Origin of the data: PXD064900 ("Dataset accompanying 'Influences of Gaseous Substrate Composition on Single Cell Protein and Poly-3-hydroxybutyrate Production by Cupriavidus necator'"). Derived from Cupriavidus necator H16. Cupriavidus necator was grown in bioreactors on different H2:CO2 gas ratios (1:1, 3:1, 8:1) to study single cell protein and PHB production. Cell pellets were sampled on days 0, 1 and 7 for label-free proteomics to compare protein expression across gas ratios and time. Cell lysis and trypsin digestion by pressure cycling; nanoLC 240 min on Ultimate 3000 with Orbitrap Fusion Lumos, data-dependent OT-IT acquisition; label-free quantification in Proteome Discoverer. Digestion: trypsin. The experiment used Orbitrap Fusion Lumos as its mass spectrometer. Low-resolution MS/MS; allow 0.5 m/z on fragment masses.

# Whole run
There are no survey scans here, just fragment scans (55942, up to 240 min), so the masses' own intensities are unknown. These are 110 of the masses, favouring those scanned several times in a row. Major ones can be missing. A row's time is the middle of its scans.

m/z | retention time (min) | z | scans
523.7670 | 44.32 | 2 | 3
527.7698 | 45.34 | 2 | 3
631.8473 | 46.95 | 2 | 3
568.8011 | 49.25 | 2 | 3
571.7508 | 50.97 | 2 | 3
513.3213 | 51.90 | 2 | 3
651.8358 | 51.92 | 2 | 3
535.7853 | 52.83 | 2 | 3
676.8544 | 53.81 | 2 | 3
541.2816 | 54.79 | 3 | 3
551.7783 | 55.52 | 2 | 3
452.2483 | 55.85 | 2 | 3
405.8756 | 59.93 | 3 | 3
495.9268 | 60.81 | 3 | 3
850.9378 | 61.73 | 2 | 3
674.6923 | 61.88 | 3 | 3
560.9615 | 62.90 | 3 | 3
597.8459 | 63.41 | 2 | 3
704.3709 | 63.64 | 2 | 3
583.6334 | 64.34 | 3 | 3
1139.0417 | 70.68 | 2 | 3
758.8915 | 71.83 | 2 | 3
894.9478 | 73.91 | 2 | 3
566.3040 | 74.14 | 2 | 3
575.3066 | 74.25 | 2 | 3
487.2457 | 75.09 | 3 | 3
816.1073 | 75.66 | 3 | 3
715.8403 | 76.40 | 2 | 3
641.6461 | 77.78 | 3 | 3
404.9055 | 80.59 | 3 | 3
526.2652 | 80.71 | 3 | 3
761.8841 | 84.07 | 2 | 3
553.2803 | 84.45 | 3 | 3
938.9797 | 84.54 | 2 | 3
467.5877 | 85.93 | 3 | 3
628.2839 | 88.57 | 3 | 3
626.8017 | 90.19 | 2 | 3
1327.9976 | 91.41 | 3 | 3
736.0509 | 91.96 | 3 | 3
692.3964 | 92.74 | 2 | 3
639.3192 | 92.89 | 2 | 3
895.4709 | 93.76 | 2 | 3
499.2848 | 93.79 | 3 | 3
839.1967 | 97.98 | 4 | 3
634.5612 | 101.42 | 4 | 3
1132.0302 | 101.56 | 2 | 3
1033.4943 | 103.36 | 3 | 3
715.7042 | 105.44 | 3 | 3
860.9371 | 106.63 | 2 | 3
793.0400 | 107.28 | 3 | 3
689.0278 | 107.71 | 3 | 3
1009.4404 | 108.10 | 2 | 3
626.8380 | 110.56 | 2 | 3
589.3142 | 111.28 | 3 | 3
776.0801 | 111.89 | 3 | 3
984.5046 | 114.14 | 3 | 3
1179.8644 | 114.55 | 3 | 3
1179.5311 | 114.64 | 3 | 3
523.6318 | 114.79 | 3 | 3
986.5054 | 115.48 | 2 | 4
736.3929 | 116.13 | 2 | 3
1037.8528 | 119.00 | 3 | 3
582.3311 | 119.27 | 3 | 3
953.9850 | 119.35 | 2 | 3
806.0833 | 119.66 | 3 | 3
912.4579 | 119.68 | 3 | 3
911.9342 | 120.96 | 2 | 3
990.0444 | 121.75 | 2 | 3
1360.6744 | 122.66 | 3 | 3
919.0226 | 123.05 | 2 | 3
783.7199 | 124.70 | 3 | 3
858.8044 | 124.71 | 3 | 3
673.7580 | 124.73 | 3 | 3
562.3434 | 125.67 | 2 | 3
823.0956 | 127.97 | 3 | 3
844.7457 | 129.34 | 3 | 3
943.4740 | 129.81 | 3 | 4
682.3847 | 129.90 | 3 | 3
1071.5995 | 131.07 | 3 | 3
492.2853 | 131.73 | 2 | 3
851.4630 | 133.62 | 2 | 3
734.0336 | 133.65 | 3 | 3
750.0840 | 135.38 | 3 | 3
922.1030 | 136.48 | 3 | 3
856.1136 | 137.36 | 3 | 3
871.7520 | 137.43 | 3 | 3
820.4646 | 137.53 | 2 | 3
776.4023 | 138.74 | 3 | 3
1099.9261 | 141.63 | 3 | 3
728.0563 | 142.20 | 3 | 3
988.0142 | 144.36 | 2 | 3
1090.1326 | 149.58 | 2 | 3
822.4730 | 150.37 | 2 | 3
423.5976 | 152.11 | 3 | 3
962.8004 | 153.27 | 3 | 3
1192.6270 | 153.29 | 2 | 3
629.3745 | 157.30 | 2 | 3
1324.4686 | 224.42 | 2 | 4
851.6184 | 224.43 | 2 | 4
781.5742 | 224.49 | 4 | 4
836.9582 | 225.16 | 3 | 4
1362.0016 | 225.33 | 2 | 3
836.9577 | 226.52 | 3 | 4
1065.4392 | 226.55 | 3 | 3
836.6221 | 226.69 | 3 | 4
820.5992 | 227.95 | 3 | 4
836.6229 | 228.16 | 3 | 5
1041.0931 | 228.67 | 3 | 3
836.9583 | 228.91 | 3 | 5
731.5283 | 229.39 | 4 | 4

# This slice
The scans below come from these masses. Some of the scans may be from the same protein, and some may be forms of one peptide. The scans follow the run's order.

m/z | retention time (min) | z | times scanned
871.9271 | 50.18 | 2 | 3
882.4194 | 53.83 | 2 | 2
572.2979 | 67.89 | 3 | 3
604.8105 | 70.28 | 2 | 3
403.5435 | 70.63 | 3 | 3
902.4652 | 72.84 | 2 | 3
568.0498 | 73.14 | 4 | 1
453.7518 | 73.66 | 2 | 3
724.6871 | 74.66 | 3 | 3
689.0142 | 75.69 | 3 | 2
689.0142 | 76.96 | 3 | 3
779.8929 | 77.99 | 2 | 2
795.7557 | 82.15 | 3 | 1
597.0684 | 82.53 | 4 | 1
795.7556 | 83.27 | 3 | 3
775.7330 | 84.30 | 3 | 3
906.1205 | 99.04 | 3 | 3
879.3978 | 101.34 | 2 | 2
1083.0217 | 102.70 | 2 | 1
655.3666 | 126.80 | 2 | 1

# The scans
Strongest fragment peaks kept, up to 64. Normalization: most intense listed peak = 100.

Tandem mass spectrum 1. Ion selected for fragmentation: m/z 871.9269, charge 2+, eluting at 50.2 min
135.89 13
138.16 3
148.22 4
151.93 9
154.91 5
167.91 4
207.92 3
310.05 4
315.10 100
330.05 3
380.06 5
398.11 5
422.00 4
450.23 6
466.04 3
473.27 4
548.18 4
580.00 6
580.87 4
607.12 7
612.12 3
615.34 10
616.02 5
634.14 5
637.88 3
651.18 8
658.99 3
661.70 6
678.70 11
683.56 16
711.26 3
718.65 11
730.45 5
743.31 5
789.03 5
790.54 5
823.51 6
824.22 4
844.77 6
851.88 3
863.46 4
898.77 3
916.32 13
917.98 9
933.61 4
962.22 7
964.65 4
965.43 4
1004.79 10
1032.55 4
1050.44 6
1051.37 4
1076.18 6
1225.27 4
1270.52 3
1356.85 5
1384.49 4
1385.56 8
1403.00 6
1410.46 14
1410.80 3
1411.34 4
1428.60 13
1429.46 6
Peptide candidates:
  HTAPGAAPAADAPAAGTPAQ (0.90)
Assigned peaks: y3 = 315.10 | y5 = 473.27 | y7 = 615.34 | b3 = 310.05 | b15 = 1270.52 | b17 = 1428.60 | y4-H2O = 398.11 | b17-H2O = 1410.46 | b17 13C = 1429.46

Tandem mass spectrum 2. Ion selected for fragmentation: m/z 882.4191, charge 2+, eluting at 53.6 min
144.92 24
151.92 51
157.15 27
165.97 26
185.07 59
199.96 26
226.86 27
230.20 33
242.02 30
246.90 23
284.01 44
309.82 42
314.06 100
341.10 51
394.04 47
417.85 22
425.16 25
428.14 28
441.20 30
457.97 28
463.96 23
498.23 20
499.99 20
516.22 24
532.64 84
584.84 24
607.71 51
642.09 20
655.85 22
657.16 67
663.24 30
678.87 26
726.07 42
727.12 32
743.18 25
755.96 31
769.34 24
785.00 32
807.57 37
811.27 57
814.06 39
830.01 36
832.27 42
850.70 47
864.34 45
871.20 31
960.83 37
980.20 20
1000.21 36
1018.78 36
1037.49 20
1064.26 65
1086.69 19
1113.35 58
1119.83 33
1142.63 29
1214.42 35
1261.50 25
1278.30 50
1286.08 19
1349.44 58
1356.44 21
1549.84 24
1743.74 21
Peptide candidates:
  ALETATIEAHTNM[+15.9949]M[+15.9949]AK (0.90)
Assigned peaks: y7 = 864.34 | y9 = 1064.26 | y9²⁺ = 532.64 | y11 = 1278.30 | y12 = 1349.44 | y13²⁺ = 726.07 | b2 = 185.07 | b3 = 314.06 | b10 = 1037.49 | y2-H2O = 199.96 | y11-NH3 = 1261.50 | b8-H2O = 811.27 | a2 = 157.15 | a5 = 457.97

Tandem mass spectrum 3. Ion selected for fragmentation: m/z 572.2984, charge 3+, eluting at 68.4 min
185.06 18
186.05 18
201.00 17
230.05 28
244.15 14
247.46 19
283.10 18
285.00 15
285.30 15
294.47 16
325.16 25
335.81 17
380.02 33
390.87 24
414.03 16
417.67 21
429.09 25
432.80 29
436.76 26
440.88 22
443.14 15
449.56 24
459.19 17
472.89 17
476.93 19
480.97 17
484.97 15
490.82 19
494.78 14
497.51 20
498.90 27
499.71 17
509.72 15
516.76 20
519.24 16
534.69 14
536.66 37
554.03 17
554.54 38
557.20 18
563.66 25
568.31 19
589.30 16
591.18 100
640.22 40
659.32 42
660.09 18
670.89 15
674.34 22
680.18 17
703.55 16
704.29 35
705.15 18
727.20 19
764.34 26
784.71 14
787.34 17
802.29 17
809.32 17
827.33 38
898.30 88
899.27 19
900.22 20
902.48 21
Peptide candidates:
  RANSTEPAAILAEM[+15.9949]PK (0.99)
Assigned peaks: y2 = 244.15 | y5 = 591.18 | y6 = 704.29 | b4 = 429.09 | b6 = 659.32 | b8 = 827.33 | b8²⁺ = 414.03 | b9 = 898.30 | b9²⁺ = 449.56 | b15²⁺ = 784.71 | b8-H2O = 809.32 | y6 13C = 705.15 | b9 13C = 899.27

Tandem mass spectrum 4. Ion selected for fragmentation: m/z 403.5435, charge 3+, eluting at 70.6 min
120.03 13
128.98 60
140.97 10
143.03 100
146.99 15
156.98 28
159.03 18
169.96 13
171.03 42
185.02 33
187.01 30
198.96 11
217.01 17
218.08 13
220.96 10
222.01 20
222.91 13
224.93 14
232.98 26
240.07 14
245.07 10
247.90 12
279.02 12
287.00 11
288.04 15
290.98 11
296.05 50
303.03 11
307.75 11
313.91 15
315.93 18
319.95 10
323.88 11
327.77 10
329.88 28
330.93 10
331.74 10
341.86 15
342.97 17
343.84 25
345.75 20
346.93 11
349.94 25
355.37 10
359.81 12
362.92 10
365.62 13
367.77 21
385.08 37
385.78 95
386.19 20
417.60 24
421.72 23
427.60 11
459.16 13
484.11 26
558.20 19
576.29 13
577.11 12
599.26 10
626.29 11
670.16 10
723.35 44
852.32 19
Peptide candidates:
  GLADEFEKTAK (0.99)
Assigned peaks: y1 = 146.99 | y6 = 723.35 | y7 = 852.32 | y8²⁺ = 484.11 | b2 = 171.03 | y1-H2O = 128.98 | a2 = 143.03 | y5 or y10²⁺ = 576.29 | immonium F = 120.03

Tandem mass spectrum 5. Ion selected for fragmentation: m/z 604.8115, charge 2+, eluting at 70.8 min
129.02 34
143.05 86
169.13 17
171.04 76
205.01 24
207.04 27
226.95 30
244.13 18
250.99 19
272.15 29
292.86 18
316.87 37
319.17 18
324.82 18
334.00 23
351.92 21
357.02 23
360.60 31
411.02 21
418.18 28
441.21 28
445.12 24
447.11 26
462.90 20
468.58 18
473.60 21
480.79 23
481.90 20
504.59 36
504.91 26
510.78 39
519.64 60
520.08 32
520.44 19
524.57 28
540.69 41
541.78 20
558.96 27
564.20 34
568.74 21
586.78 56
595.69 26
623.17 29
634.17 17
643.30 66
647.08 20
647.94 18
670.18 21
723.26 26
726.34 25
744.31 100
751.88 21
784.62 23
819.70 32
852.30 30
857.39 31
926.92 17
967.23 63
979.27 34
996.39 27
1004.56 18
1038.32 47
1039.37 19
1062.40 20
Same neutral mass as scan 4, at another charge and at about the same time. Shared peaks include scan 4's b2, y6 and y7.
Peptide candidates:
  GLADEFEKTAK (0.99)
Assigned peaks: y3 = 319.17 | y4 = 447.11 | y6 = 723.26 | y7 = 852.30 | y8 = 967.23 | y9 = 1038.32 | y9²⁺ = 519.64 | b2 = 171.04 | b4 = 357.02 | b10 = 1062.40 | y1-H2O = 129.02 | a2 = 143.05 | p-H2O²⁺ = 595.69 | y9 13C = 1039.37

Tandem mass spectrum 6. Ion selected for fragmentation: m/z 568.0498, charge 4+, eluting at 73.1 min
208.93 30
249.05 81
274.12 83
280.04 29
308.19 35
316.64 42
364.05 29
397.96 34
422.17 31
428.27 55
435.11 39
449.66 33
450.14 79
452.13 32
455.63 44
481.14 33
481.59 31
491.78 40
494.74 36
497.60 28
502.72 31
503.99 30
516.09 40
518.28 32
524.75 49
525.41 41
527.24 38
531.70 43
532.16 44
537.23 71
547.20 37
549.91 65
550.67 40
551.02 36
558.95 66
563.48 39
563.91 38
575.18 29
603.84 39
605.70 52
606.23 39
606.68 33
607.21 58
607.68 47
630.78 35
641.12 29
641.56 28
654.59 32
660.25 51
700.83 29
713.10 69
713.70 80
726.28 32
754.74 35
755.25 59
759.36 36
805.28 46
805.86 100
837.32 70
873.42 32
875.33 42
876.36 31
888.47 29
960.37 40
Peptide candidates:
  IGHAAPLTGGIAHLGKDNENGAR (0.99)
Assigned peaks: y4²⁺ = 208.93 | y9 = 960.37 | y11²⁺ = 605.70 | y12²⁺ = 641.12 | y14²⁺ = 726.28 | y15²⁺ = 755.25 | b5 = 450.14 | b6 = 547.20 | b10 = 875.33 | b11²⁺ = 494.74 | y15-H2O³⁺ = 497.60 | a3 = 280.04 | y17³⁺ or b18³⁺ = 575.18 | y6 or b7 = 660.25 | y16²⁺ or b17²⁺ = 805.28 | p-H2O⁴⁺ = 563.48

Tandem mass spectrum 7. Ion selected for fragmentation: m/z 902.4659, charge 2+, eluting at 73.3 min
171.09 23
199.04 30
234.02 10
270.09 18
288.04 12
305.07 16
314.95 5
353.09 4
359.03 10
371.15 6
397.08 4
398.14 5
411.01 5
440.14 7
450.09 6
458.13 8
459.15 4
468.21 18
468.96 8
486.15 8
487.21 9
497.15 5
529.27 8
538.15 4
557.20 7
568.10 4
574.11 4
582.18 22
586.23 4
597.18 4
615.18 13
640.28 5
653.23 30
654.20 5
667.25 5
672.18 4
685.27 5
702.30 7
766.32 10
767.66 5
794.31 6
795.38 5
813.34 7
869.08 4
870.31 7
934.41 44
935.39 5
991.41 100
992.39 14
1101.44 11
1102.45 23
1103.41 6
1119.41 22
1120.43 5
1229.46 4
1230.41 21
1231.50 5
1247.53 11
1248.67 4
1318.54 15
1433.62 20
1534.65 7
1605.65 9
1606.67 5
Peptide candidates:
  VVATDAQQGPALANYASK (0.99)
Assigned peaks: y2 = 234.02 | y3 = 305.07 | y5 = 582.18 | y6 = 653.23 | y7 = 766.32 | y9 = 934.41 | y10 = 991.41 | y11 = 1119.41 | y12 = 1247.53 | y13 = 1318.54 | y14 = 1433.62 | y15 = 1534.65 | y16 = 1605.65 | b2 = 199.04 | b3 = 270.09 | b4 = 371.15 | b5 = 486.15 | b6 = 557.20 | b7 = 685.27 | b8 = 813.34 | b9 = 870.31 | y3-NH3 = 288.04 | y4-H2O = 450.09 | y10-H2O²⁺ = 487.21 | y11-H2O = 1101.44 | y11-NH3 = 1102.45 | y12-H2O = 1229.46 | y12-H2O²⁺ = 615.18 | y16-H2O²⁺ = 794.31 | b4-H2O = 353.09 | b7-H2O = 667.25 | a2 = 171.09 | a5 = 458.13 | a6 = 529.27 | y4 or b5-H2O = 468.21 | y6 13C = 654.20 | y9 13C = 935.39 | y10 13C = 992.39 | y11-NH3 13C = 1103.41 | y11 13C = 1120.43 | y12 13C = 1248.67 | y16 13C = 1606.67

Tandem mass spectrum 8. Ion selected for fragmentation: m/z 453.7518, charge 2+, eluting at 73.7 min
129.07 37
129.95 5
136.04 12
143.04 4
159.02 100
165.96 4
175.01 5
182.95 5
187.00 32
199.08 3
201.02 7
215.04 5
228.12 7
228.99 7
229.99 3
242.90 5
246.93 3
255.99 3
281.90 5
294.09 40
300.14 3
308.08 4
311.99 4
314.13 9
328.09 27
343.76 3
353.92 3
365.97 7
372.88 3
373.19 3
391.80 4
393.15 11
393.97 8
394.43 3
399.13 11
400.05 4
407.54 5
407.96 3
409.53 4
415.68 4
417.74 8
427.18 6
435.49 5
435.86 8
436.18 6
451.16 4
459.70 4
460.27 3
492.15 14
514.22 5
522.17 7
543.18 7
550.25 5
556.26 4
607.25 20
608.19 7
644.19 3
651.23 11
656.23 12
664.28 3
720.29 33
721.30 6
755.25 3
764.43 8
Peptide candidates:
  SVLDVVKM[+15.9949] (0.99)
Assigned peaks: y1 = 165.96 | y2 = 294.09 | y3 = 393.15 | y4 = 492.15 | y5 = 607.25 | y6 = 720.29 | b2 = 187.00 | b3 = 300.14 | b5 = 514.22 | a2 = 159.02 | y5 13C = 608.19 | y6 13C = 721.30

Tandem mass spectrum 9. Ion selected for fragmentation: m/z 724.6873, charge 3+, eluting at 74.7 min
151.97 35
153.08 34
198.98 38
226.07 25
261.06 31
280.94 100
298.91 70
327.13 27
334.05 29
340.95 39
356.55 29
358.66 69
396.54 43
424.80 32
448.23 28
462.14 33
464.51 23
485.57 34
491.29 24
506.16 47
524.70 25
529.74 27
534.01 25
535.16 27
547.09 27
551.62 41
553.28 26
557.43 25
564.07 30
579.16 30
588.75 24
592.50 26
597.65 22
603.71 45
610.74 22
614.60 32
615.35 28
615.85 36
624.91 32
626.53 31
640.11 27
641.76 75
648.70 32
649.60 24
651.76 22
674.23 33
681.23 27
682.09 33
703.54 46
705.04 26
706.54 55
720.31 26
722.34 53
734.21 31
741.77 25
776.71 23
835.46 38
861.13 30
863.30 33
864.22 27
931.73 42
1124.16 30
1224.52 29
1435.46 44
Peptide candidates:
  GKKPDVIM[+15.9949]YGGM[+15.9949]DATGGPFAK (0.90)
Assigned peaks: y4 = 462.14 | y9 = 863.30 | y10²⁺ = 506.16 | y11²⁺ = 534.01 | b9²⁺ = 524.70 | b10²⁺ = 553.28 | b7-H2O = 720.31

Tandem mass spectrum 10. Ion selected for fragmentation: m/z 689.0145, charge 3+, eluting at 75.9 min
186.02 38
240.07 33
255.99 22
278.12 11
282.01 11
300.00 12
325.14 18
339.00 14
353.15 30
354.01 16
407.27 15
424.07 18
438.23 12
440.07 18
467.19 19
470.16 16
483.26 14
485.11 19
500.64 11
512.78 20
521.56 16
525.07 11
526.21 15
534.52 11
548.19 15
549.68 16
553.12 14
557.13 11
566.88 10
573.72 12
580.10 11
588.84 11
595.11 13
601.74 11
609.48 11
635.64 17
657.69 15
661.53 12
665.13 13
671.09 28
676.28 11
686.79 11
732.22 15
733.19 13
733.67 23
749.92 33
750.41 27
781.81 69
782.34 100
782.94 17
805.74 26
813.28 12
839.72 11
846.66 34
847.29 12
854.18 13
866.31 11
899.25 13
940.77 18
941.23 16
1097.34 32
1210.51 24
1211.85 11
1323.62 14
Peptide candidates:
  ANSTEPAAILAEM[+15.9949]PKTNYK (0.99)
Assigned peaks: y3 = 424.07 | y4 = 525.07 | y6 = 750.41 | y9 = 1097.34 | y9²⁺ = 549.68 | y10 = 1210.51 | y11 = 1323.62 | y13²⁺ = 733.67 | y14²⁺ = 782.34 | y15²⁺ = 846.66 | y17²⁺ = 940.77 | b2 = 186.02 | b7 = 671.09 | y6-H2O = 732.22 | b3-NH3 = 255.99 | b5-H2O or b10²⁺ = 485.11

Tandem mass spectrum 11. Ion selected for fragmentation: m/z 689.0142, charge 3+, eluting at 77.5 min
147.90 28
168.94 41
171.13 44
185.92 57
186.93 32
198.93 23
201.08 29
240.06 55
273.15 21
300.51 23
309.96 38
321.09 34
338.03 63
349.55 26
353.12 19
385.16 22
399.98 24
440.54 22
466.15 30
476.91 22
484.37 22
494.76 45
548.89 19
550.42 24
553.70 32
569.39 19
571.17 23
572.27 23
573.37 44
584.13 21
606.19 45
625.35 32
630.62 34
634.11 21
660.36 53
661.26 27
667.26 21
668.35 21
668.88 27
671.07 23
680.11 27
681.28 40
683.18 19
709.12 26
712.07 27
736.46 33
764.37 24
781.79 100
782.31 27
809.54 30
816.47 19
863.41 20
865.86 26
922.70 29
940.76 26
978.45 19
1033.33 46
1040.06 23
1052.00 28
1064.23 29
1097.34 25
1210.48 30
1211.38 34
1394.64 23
The same precursor as scan 10, but 2 min later. The peaks in common include that scan's b2, b7, y9, y10 and y17²⁺.
Peptide candidates:
  ANSTEPAAILAEM[+15.9949]PKTNYK (0.90)
Assigned peaks: y2 = 309.96 | y9 = 1097.34 | y10 = 1210.48 | y10²⁺ = 606.19 | y12 = 1394.64 | y14²⁺ = 781.79 | y17²⁺ = 940.76 | b2 = 185.92 | b3 = 273.15 | b7 = 671.07 | b2-NH3 = 168.94 | p-H2O³⁺ = 683.18

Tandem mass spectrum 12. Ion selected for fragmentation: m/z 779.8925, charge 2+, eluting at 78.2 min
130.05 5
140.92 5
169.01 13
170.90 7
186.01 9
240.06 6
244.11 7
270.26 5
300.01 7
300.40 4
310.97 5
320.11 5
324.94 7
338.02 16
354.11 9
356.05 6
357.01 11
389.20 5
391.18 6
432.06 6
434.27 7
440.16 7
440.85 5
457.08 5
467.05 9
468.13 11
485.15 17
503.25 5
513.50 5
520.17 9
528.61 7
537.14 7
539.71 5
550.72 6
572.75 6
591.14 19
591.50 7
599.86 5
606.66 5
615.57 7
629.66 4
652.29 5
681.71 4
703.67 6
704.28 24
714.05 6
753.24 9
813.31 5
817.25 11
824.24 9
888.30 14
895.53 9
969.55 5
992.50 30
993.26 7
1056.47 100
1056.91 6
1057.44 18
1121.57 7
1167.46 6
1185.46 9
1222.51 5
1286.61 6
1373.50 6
Relative to scan 3, the neutral mass is about 156.10 Da lighter. Shared peaks include that scan's y2, y5 and y6.
Peptide candidates:
  ANSTEPAAILAEM[+15.9949]PK (0.99)
Assigned peaks: y2 = 244.11 | y3 = 391.18 | y4 = 520.17 | y5 = 591.14 | y6 = 704.28 | y7 = 817.25 | y8 = 888.30 | y10 = 1056.47 | y11 = 1185.46 | y12 = 1286.61 | y13 = 1373.50 | b2 = 186.01 | y1-NH3 = 130.05 | y11-H2O = 1167.46 | b2-NH3 = 169.01 | b4-H2O = 356.05 | b4-NH3 = 357.01 | b5-H2O = 485.15

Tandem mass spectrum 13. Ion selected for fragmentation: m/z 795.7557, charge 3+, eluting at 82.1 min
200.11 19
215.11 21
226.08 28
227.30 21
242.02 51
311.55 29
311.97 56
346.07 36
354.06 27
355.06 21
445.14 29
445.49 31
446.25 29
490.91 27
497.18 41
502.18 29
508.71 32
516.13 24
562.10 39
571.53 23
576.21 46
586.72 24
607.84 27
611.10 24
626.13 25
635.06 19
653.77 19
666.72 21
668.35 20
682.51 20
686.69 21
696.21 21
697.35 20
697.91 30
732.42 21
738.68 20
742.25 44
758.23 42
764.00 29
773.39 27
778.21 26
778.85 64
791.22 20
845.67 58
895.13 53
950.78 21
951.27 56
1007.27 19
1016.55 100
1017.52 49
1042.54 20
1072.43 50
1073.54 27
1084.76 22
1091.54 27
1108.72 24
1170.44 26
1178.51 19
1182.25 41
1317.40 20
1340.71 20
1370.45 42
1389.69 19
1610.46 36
Peptide candidates:
  IKLELVGEDDAADPKTGTSVAQK (0.90)
Assigned peaks: y3 = 346.07 | y4 = 445.14 | y8 = 791.22 | y10 = 1016.55 | y10²⁺ = 508.71 | y15³⁺ = 502.18 | y17²⁺ = 845.67 | y18²⁺ = 895.13 | y19²⁺ = 951.27 | y21²⁺ = 1072.43 | y22³⁺ = 758.23 | b2 = 242.02 | b6 = 696.21 | y8-H2O = 773.39 | a6 = 668.35 | y10 13C = 1017.52

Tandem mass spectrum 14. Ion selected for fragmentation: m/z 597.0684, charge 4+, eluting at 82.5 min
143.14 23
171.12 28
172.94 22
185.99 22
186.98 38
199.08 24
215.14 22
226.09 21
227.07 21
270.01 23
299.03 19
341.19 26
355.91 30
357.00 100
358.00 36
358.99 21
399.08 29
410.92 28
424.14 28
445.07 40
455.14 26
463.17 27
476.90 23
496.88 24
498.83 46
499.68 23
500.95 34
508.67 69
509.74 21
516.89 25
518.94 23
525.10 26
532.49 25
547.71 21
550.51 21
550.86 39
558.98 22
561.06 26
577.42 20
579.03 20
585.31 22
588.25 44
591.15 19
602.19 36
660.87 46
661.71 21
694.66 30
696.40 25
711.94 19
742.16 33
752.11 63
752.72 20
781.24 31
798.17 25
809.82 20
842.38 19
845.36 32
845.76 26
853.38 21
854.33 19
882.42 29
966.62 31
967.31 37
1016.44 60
Same neutral mass as scan 13, at another charge and at about the same time. Recurring here: that scan's b6, y4, y10, y10²⁺ and y17²⁺.
Peptide candidates:
  IKLELVGEDDAADPKTGTSVAQK (0.90)
Assigned peaks: y4 = 445.07 | y10 = 1016.44 | y10²⁺ = 508.67 | y12²⁺ = 602.19 | y14²⁺ = 694.66 | y17²⁺ = 845.36 | b5²⁺ = 299.03 | b6 = 696.40 | b8 = 882.42 | b15²⁺ = 798.17 | b15³⁺ or y5 = 532.49

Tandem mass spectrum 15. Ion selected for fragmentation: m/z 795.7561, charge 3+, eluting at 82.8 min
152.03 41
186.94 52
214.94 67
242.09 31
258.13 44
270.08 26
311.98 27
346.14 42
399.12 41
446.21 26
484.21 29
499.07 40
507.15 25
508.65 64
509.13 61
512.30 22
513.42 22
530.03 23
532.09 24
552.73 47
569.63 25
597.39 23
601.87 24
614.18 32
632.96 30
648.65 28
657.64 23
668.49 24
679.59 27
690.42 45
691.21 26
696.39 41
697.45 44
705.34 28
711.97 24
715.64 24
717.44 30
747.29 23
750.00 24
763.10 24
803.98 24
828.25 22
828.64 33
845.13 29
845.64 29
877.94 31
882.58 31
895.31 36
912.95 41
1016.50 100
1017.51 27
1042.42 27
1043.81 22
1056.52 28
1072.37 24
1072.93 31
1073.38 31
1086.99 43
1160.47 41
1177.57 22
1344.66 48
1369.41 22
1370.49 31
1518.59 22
The same precursor as scan 13. The peaks in common include that scan's b2, b6, y3, y10, y17²⁺, y18²⁺ and y21²⁺.
Peptide candidates:
  IKLELVGEDDAADPKTGTSVAQK (0.99)
Assigned peaks: y3 = 346.14 | y7 = 690.42 | y10 = 1016.50 | y12²⁺ = 601.87 | y17²⁺ = 845.64 | y18²⁺ = 895.31 | y21²⁺ = 1072.93 | y21³⁺ = 715.64 | b2 = 242.09 | b4 = 484.21 | b5 = 597.39 | b6 = 696.39 | b8 = 882.58 | b9²⁺ = 499.07 | b21²⁺ = 1056.52 | b22³⁺ = 747.29 | y2-NH3 = 258.13 | y10 13C = 1017.51

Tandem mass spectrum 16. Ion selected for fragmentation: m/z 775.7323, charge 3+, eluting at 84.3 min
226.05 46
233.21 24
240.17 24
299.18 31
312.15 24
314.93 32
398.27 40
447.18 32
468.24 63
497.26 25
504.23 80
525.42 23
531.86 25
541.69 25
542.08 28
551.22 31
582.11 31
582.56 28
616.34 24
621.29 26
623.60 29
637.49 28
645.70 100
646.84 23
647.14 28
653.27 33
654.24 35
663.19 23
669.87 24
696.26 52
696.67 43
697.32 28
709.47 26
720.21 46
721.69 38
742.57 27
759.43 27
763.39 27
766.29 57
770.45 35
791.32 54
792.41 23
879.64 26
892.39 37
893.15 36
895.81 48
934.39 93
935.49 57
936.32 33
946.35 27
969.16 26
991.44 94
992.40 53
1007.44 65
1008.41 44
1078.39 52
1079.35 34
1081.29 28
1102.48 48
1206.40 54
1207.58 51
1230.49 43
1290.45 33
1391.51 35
Against scan 7, this peptide measures about 521.26 Da heavier. The peaks in common include that scan's y5, y6, y7, y9 and y10. Moved by the same mass: scan 7's b2 to 720.21 (b6 here), b3 to 791.32 (b7 here), b4 to 892.39 (b8 here), b5 to 1007.44 (b9 here), b6 to 1078.39 (b10 here).
Peptide candidates:
  TTYRVVATDAQQGPALANYASK (0.99)
Assigned peaks: y4 = 468.24 | y5 = 582.11 | y6 = 653.27 | y7 = 766.29 | y9 = 934.39 | y10 = 991.44 | y19³⁺ = 654.24 | b5 = 621.29 | b6 = 720.21 | b7 = 791.32 | b8 = 892.39 | b9 = 1007.44 | b10 = 1078.39 | b13 = 1391.51 | b13²⁺ = 696.26 | a7 = 763.39 | b9²⁺ or b4-H2O = 504.23 | b7 13C = 792.41 | y9 13C = 935.49 | y10 13C = 992.40 | b9 13C = 1008.41 | b10 13C = 1079.35

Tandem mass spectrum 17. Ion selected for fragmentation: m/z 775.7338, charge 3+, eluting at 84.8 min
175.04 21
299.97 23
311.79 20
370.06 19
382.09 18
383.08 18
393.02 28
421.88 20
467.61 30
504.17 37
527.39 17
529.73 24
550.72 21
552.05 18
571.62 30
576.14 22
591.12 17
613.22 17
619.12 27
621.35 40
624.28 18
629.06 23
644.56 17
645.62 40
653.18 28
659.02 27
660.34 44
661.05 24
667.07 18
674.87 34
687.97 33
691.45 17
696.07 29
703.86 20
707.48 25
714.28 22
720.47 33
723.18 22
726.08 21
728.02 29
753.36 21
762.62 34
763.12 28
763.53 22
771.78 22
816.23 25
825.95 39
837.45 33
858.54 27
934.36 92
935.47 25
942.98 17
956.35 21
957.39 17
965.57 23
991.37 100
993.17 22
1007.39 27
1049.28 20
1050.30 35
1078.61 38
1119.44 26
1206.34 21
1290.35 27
The same precursor as scan 16. Recurring here: scan 16's b5, b6, b9, b10, y6, y9 and y10.
Peptide candidates:
  TTYRVVATDAQQGPALANYASK (0.90)
Assigned peaks: y6 = 653.18 | y8 = 837.45 | y9 = 934.36 | y10 = 991.37 | y11 = 1119.44 | y12²⁺ = 624.28 | y13²⁺ = 660.34 | b5 = 621.35 | b6 = 720.47 | b9 = 1007.39 | b10 = 1078.61 | b12-H2O²⁺ = 659.02 | a2 = 175.04 | b9²⁺ or b4-H2O = 504.17 | y9 13C = 935.47

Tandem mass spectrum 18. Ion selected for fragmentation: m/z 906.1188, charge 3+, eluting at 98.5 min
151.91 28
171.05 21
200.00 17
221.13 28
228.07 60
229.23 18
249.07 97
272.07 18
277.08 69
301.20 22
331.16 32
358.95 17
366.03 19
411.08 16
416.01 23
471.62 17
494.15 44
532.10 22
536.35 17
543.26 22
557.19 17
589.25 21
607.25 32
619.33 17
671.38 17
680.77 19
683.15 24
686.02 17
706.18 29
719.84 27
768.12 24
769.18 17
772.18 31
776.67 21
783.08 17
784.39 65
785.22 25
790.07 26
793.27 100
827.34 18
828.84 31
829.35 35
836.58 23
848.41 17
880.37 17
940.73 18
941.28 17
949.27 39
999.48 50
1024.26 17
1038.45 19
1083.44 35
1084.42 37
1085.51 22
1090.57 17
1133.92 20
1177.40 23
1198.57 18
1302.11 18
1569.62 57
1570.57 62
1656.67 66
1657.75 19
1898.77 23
Peptide candidates:
  IYSDAGIVQISPSSTNPDYTKQGFK (0.90)
Assigned peaks: y5 = 607.25 | y8²⁺ = 494.15 | y9 = 1083.44 | y14 = 1569.62 | y15 = 1656.67 | y15²⁺ = 829.35 | y17²⁺ = 949.27 | y18²⁺ = 999.48 | y20²⁺ = 1084.42 | y22²⁺ = 1177.40 | y24²⁺ = 1302.11 | b2 = 277.08 | b5-H2O = 532.10 | a2 = 249.07 | y5-H2O or b6-H2O = 589.25 | y14 13C = 1570.57 | y15 13C = 1657.75

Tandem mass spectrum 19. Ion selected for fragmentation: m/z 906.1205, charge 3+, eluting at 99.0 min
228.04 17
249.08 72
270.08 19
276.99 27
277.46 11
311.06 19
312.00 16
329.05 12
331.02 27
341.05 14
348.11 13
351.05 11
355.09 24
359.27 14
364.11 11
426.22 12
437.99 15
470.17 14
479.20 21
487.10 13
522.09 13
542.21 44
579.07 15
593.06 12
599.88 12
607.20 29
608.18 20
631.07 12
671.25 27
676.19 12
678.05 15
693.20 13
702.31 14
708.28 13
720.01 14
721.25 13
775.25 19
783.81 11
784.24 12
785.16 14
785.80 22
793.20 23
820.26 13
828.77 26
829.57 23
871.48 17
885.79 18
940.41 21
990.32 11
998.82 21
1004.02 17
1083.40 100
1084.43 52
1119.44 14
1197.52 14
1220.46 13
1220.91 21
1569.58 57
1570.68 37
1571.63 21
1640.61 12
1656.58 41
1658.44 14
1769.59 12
Same precursor as scan 18. The peaks in common include scan 18's b2, y5, y9, y14 and y15.
Peptide candidates:
  IYSDAGIVQISPSSTNPDYTKQGFK (0.99)
Assigned peaks: y3 = 351.05 | y4 = 479.20 | y5 = 607.20 | y6 = 708.28 | y9 = 1083.40 | y9²⁺ = 542.21 | y10 = 1197.52 | y12²⁺ = 693.20 | y14 = 1569.58 | y14²⁺ = 785.80 | y15 = 1656.58 | y15²⁺ = 828.77 | y16 = 1769.59 | y16²⁺ = 885.79 | y18²⁺ = 998.82 | y23²⁺ = 1220.91 | b2 = 276.99 | b3 = 364.11 | y17-H2O²⁺ = 940.41 | b7-H2O = 702.31 | a2 = 249.08 | a5 = 522.09 | y9 13C = 1084.43 | y14 13C = 1570.68

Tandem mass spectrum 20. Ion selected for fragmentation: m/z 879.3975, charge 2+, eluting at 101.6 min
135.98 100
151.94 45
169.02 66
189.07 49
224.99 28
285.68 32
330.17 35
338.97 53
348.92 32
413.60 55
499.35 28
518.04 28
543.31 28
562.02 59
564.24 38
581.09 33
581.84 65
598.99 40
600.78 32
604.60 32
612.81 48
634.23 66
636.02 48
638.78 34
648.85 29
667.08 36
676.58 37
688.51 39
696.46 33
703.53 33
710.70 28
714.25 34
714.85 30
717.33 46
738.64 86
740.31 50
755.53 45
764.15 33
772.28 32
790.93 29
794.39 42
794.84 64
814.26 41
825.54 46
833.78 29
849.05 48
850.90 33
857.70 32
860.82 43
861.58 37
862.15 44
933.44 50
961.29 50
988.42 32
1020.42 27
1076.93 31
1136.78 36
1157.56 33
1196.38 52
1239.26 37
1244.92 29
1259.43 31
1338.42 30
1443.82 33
Peptide candidates: unknown

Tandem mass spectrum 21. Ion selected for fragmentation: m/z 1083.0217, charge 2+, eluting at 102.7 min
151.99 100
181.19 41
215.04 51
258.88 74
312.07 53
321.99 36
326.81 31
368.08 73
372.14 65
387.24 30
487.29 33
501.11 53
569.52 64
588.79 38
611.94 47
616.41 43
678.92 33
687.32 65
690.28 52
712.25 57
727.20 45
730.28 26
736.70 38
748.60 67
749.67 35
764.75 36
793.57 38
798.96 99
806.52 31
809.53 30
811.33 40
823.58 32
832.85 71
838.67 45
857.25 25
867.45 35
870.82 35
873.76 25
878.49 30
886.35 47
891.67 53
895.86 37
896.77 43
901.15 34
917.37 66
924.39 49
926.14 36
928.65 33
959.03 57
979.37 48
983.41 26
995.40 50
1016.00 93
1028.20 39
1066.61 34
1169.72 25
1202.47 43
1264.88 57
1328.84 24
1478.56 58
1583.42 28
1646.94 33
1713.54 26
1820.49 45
Peptide candidates:
  ELEM[+15.9949]PAQGNLAAIGM[+15.9949]YTPAR (0.90)
Assigned peaks: y7 = 811.33 | y8 = 924.39 | y9 = 995.40 | y10 = 1066.61 | y14 = 1478.56 | y16 = 1646.94 | b3 = 372.14 | b6 = 687.32 | b4-H2O = 501.11 | a2 = 215.04

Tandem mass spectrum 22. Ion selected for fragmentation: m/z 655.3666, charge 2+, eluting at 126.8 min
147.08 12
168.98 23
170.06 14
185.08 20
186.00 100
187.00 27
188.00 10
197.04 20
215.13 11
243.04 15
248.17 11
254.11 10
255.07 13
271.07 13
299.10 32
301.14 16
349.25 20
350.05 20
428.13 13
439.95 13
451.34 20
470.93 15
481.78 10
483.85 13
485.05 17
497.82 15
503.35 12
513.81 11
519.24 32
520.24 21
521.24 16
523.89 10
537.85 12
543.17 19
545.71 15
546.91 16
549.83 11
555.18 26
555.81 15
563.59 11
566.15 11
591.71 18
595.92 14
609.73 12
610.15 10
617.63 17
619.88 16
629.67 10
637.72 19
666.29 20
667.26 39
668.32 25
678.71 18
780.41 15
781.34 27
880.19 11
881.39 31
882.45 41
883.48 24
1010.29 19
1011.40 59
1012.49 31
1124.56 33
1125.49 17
Peptide candidates: no reliable match

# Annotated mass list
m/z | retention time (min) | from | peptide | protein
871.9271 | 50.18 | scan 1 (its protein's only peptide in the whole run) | HTAPGAAPAADAPAAGTPAQ | orn (rests on one peptide)
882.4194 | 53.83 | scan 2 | ALETATIEAHTNM[+15.9949]M[+15.9949]AK | ABC transporter substrate-binding protein (Q0K5H6)
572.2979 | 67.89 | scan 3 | RANSTEPAAILAEM[+15.9949]PK | livK2
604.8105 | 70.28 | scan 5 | GLADEFEKTAK | livK2
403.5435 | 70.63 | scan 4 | GLADEFEKTAK | livK2
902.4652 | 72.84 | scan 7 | VVATDAQQGPALANYASK | livK2
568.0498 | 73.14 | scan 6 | IGHAAPLTGGIAHLGKDNENGAR | livK2
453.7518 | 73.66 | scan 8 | SVLDVVKM[+15.9949] | livK2
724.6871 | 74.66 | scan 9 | GKKPDVIM[+15.9949]YGGM[+15.9949]DATGGPFAK | livK2
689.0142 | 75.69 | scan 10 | ANSTEPAAILAEM[+15.9949]PKTNYK | livK2
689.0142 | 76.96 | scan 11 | ANSTEPAAILAEM[+15.9949]PKTNYK | livK2
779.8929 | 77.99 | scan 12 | ANSTEPAAILAEM[+15.9949]PK | livK2
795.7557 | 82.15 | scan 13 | IKLELVGEDDAADPKTGTSVAQK | livK2
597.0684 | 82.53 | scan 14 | IKLELVGEDDAADPKTGTSVAQK | livK2
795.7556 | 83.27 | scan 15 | IKLELVGEDDAADPKTGTSVAQK | livK2
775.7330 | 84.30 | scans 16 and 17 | TTYRVVATDAQQGPALANYASK | livK2
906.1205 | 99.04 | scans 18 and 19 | IYSDAGIVQISPSSTNPDYTKQGFK | livK2
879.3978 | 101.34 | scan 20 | unlabelled | -
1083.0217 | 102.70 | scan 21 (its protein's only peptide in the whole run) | ELEM[+15.9949]PAQGNLAAIGM[+15.9949]YTPAR | DUF1835 domain-containing protein (A0AAE5ZHA7) (rests on one peptide)
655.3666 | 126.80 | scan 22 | unlabelled | -

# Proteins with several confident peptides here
- Scans 3, 4, 5, 6, 7, 8, 9, 10, 11, 12, 13, 14, 15, 16, 17, 18 and 19: 11 peptides of ABC-type transporter, periplasmic component: HAAT family (livK2, Q0K7B6). These scans cover residues 52-74, 92-114, 138-184, 203-213, 241-261, 344-363 and 393-400 of its 400 residues.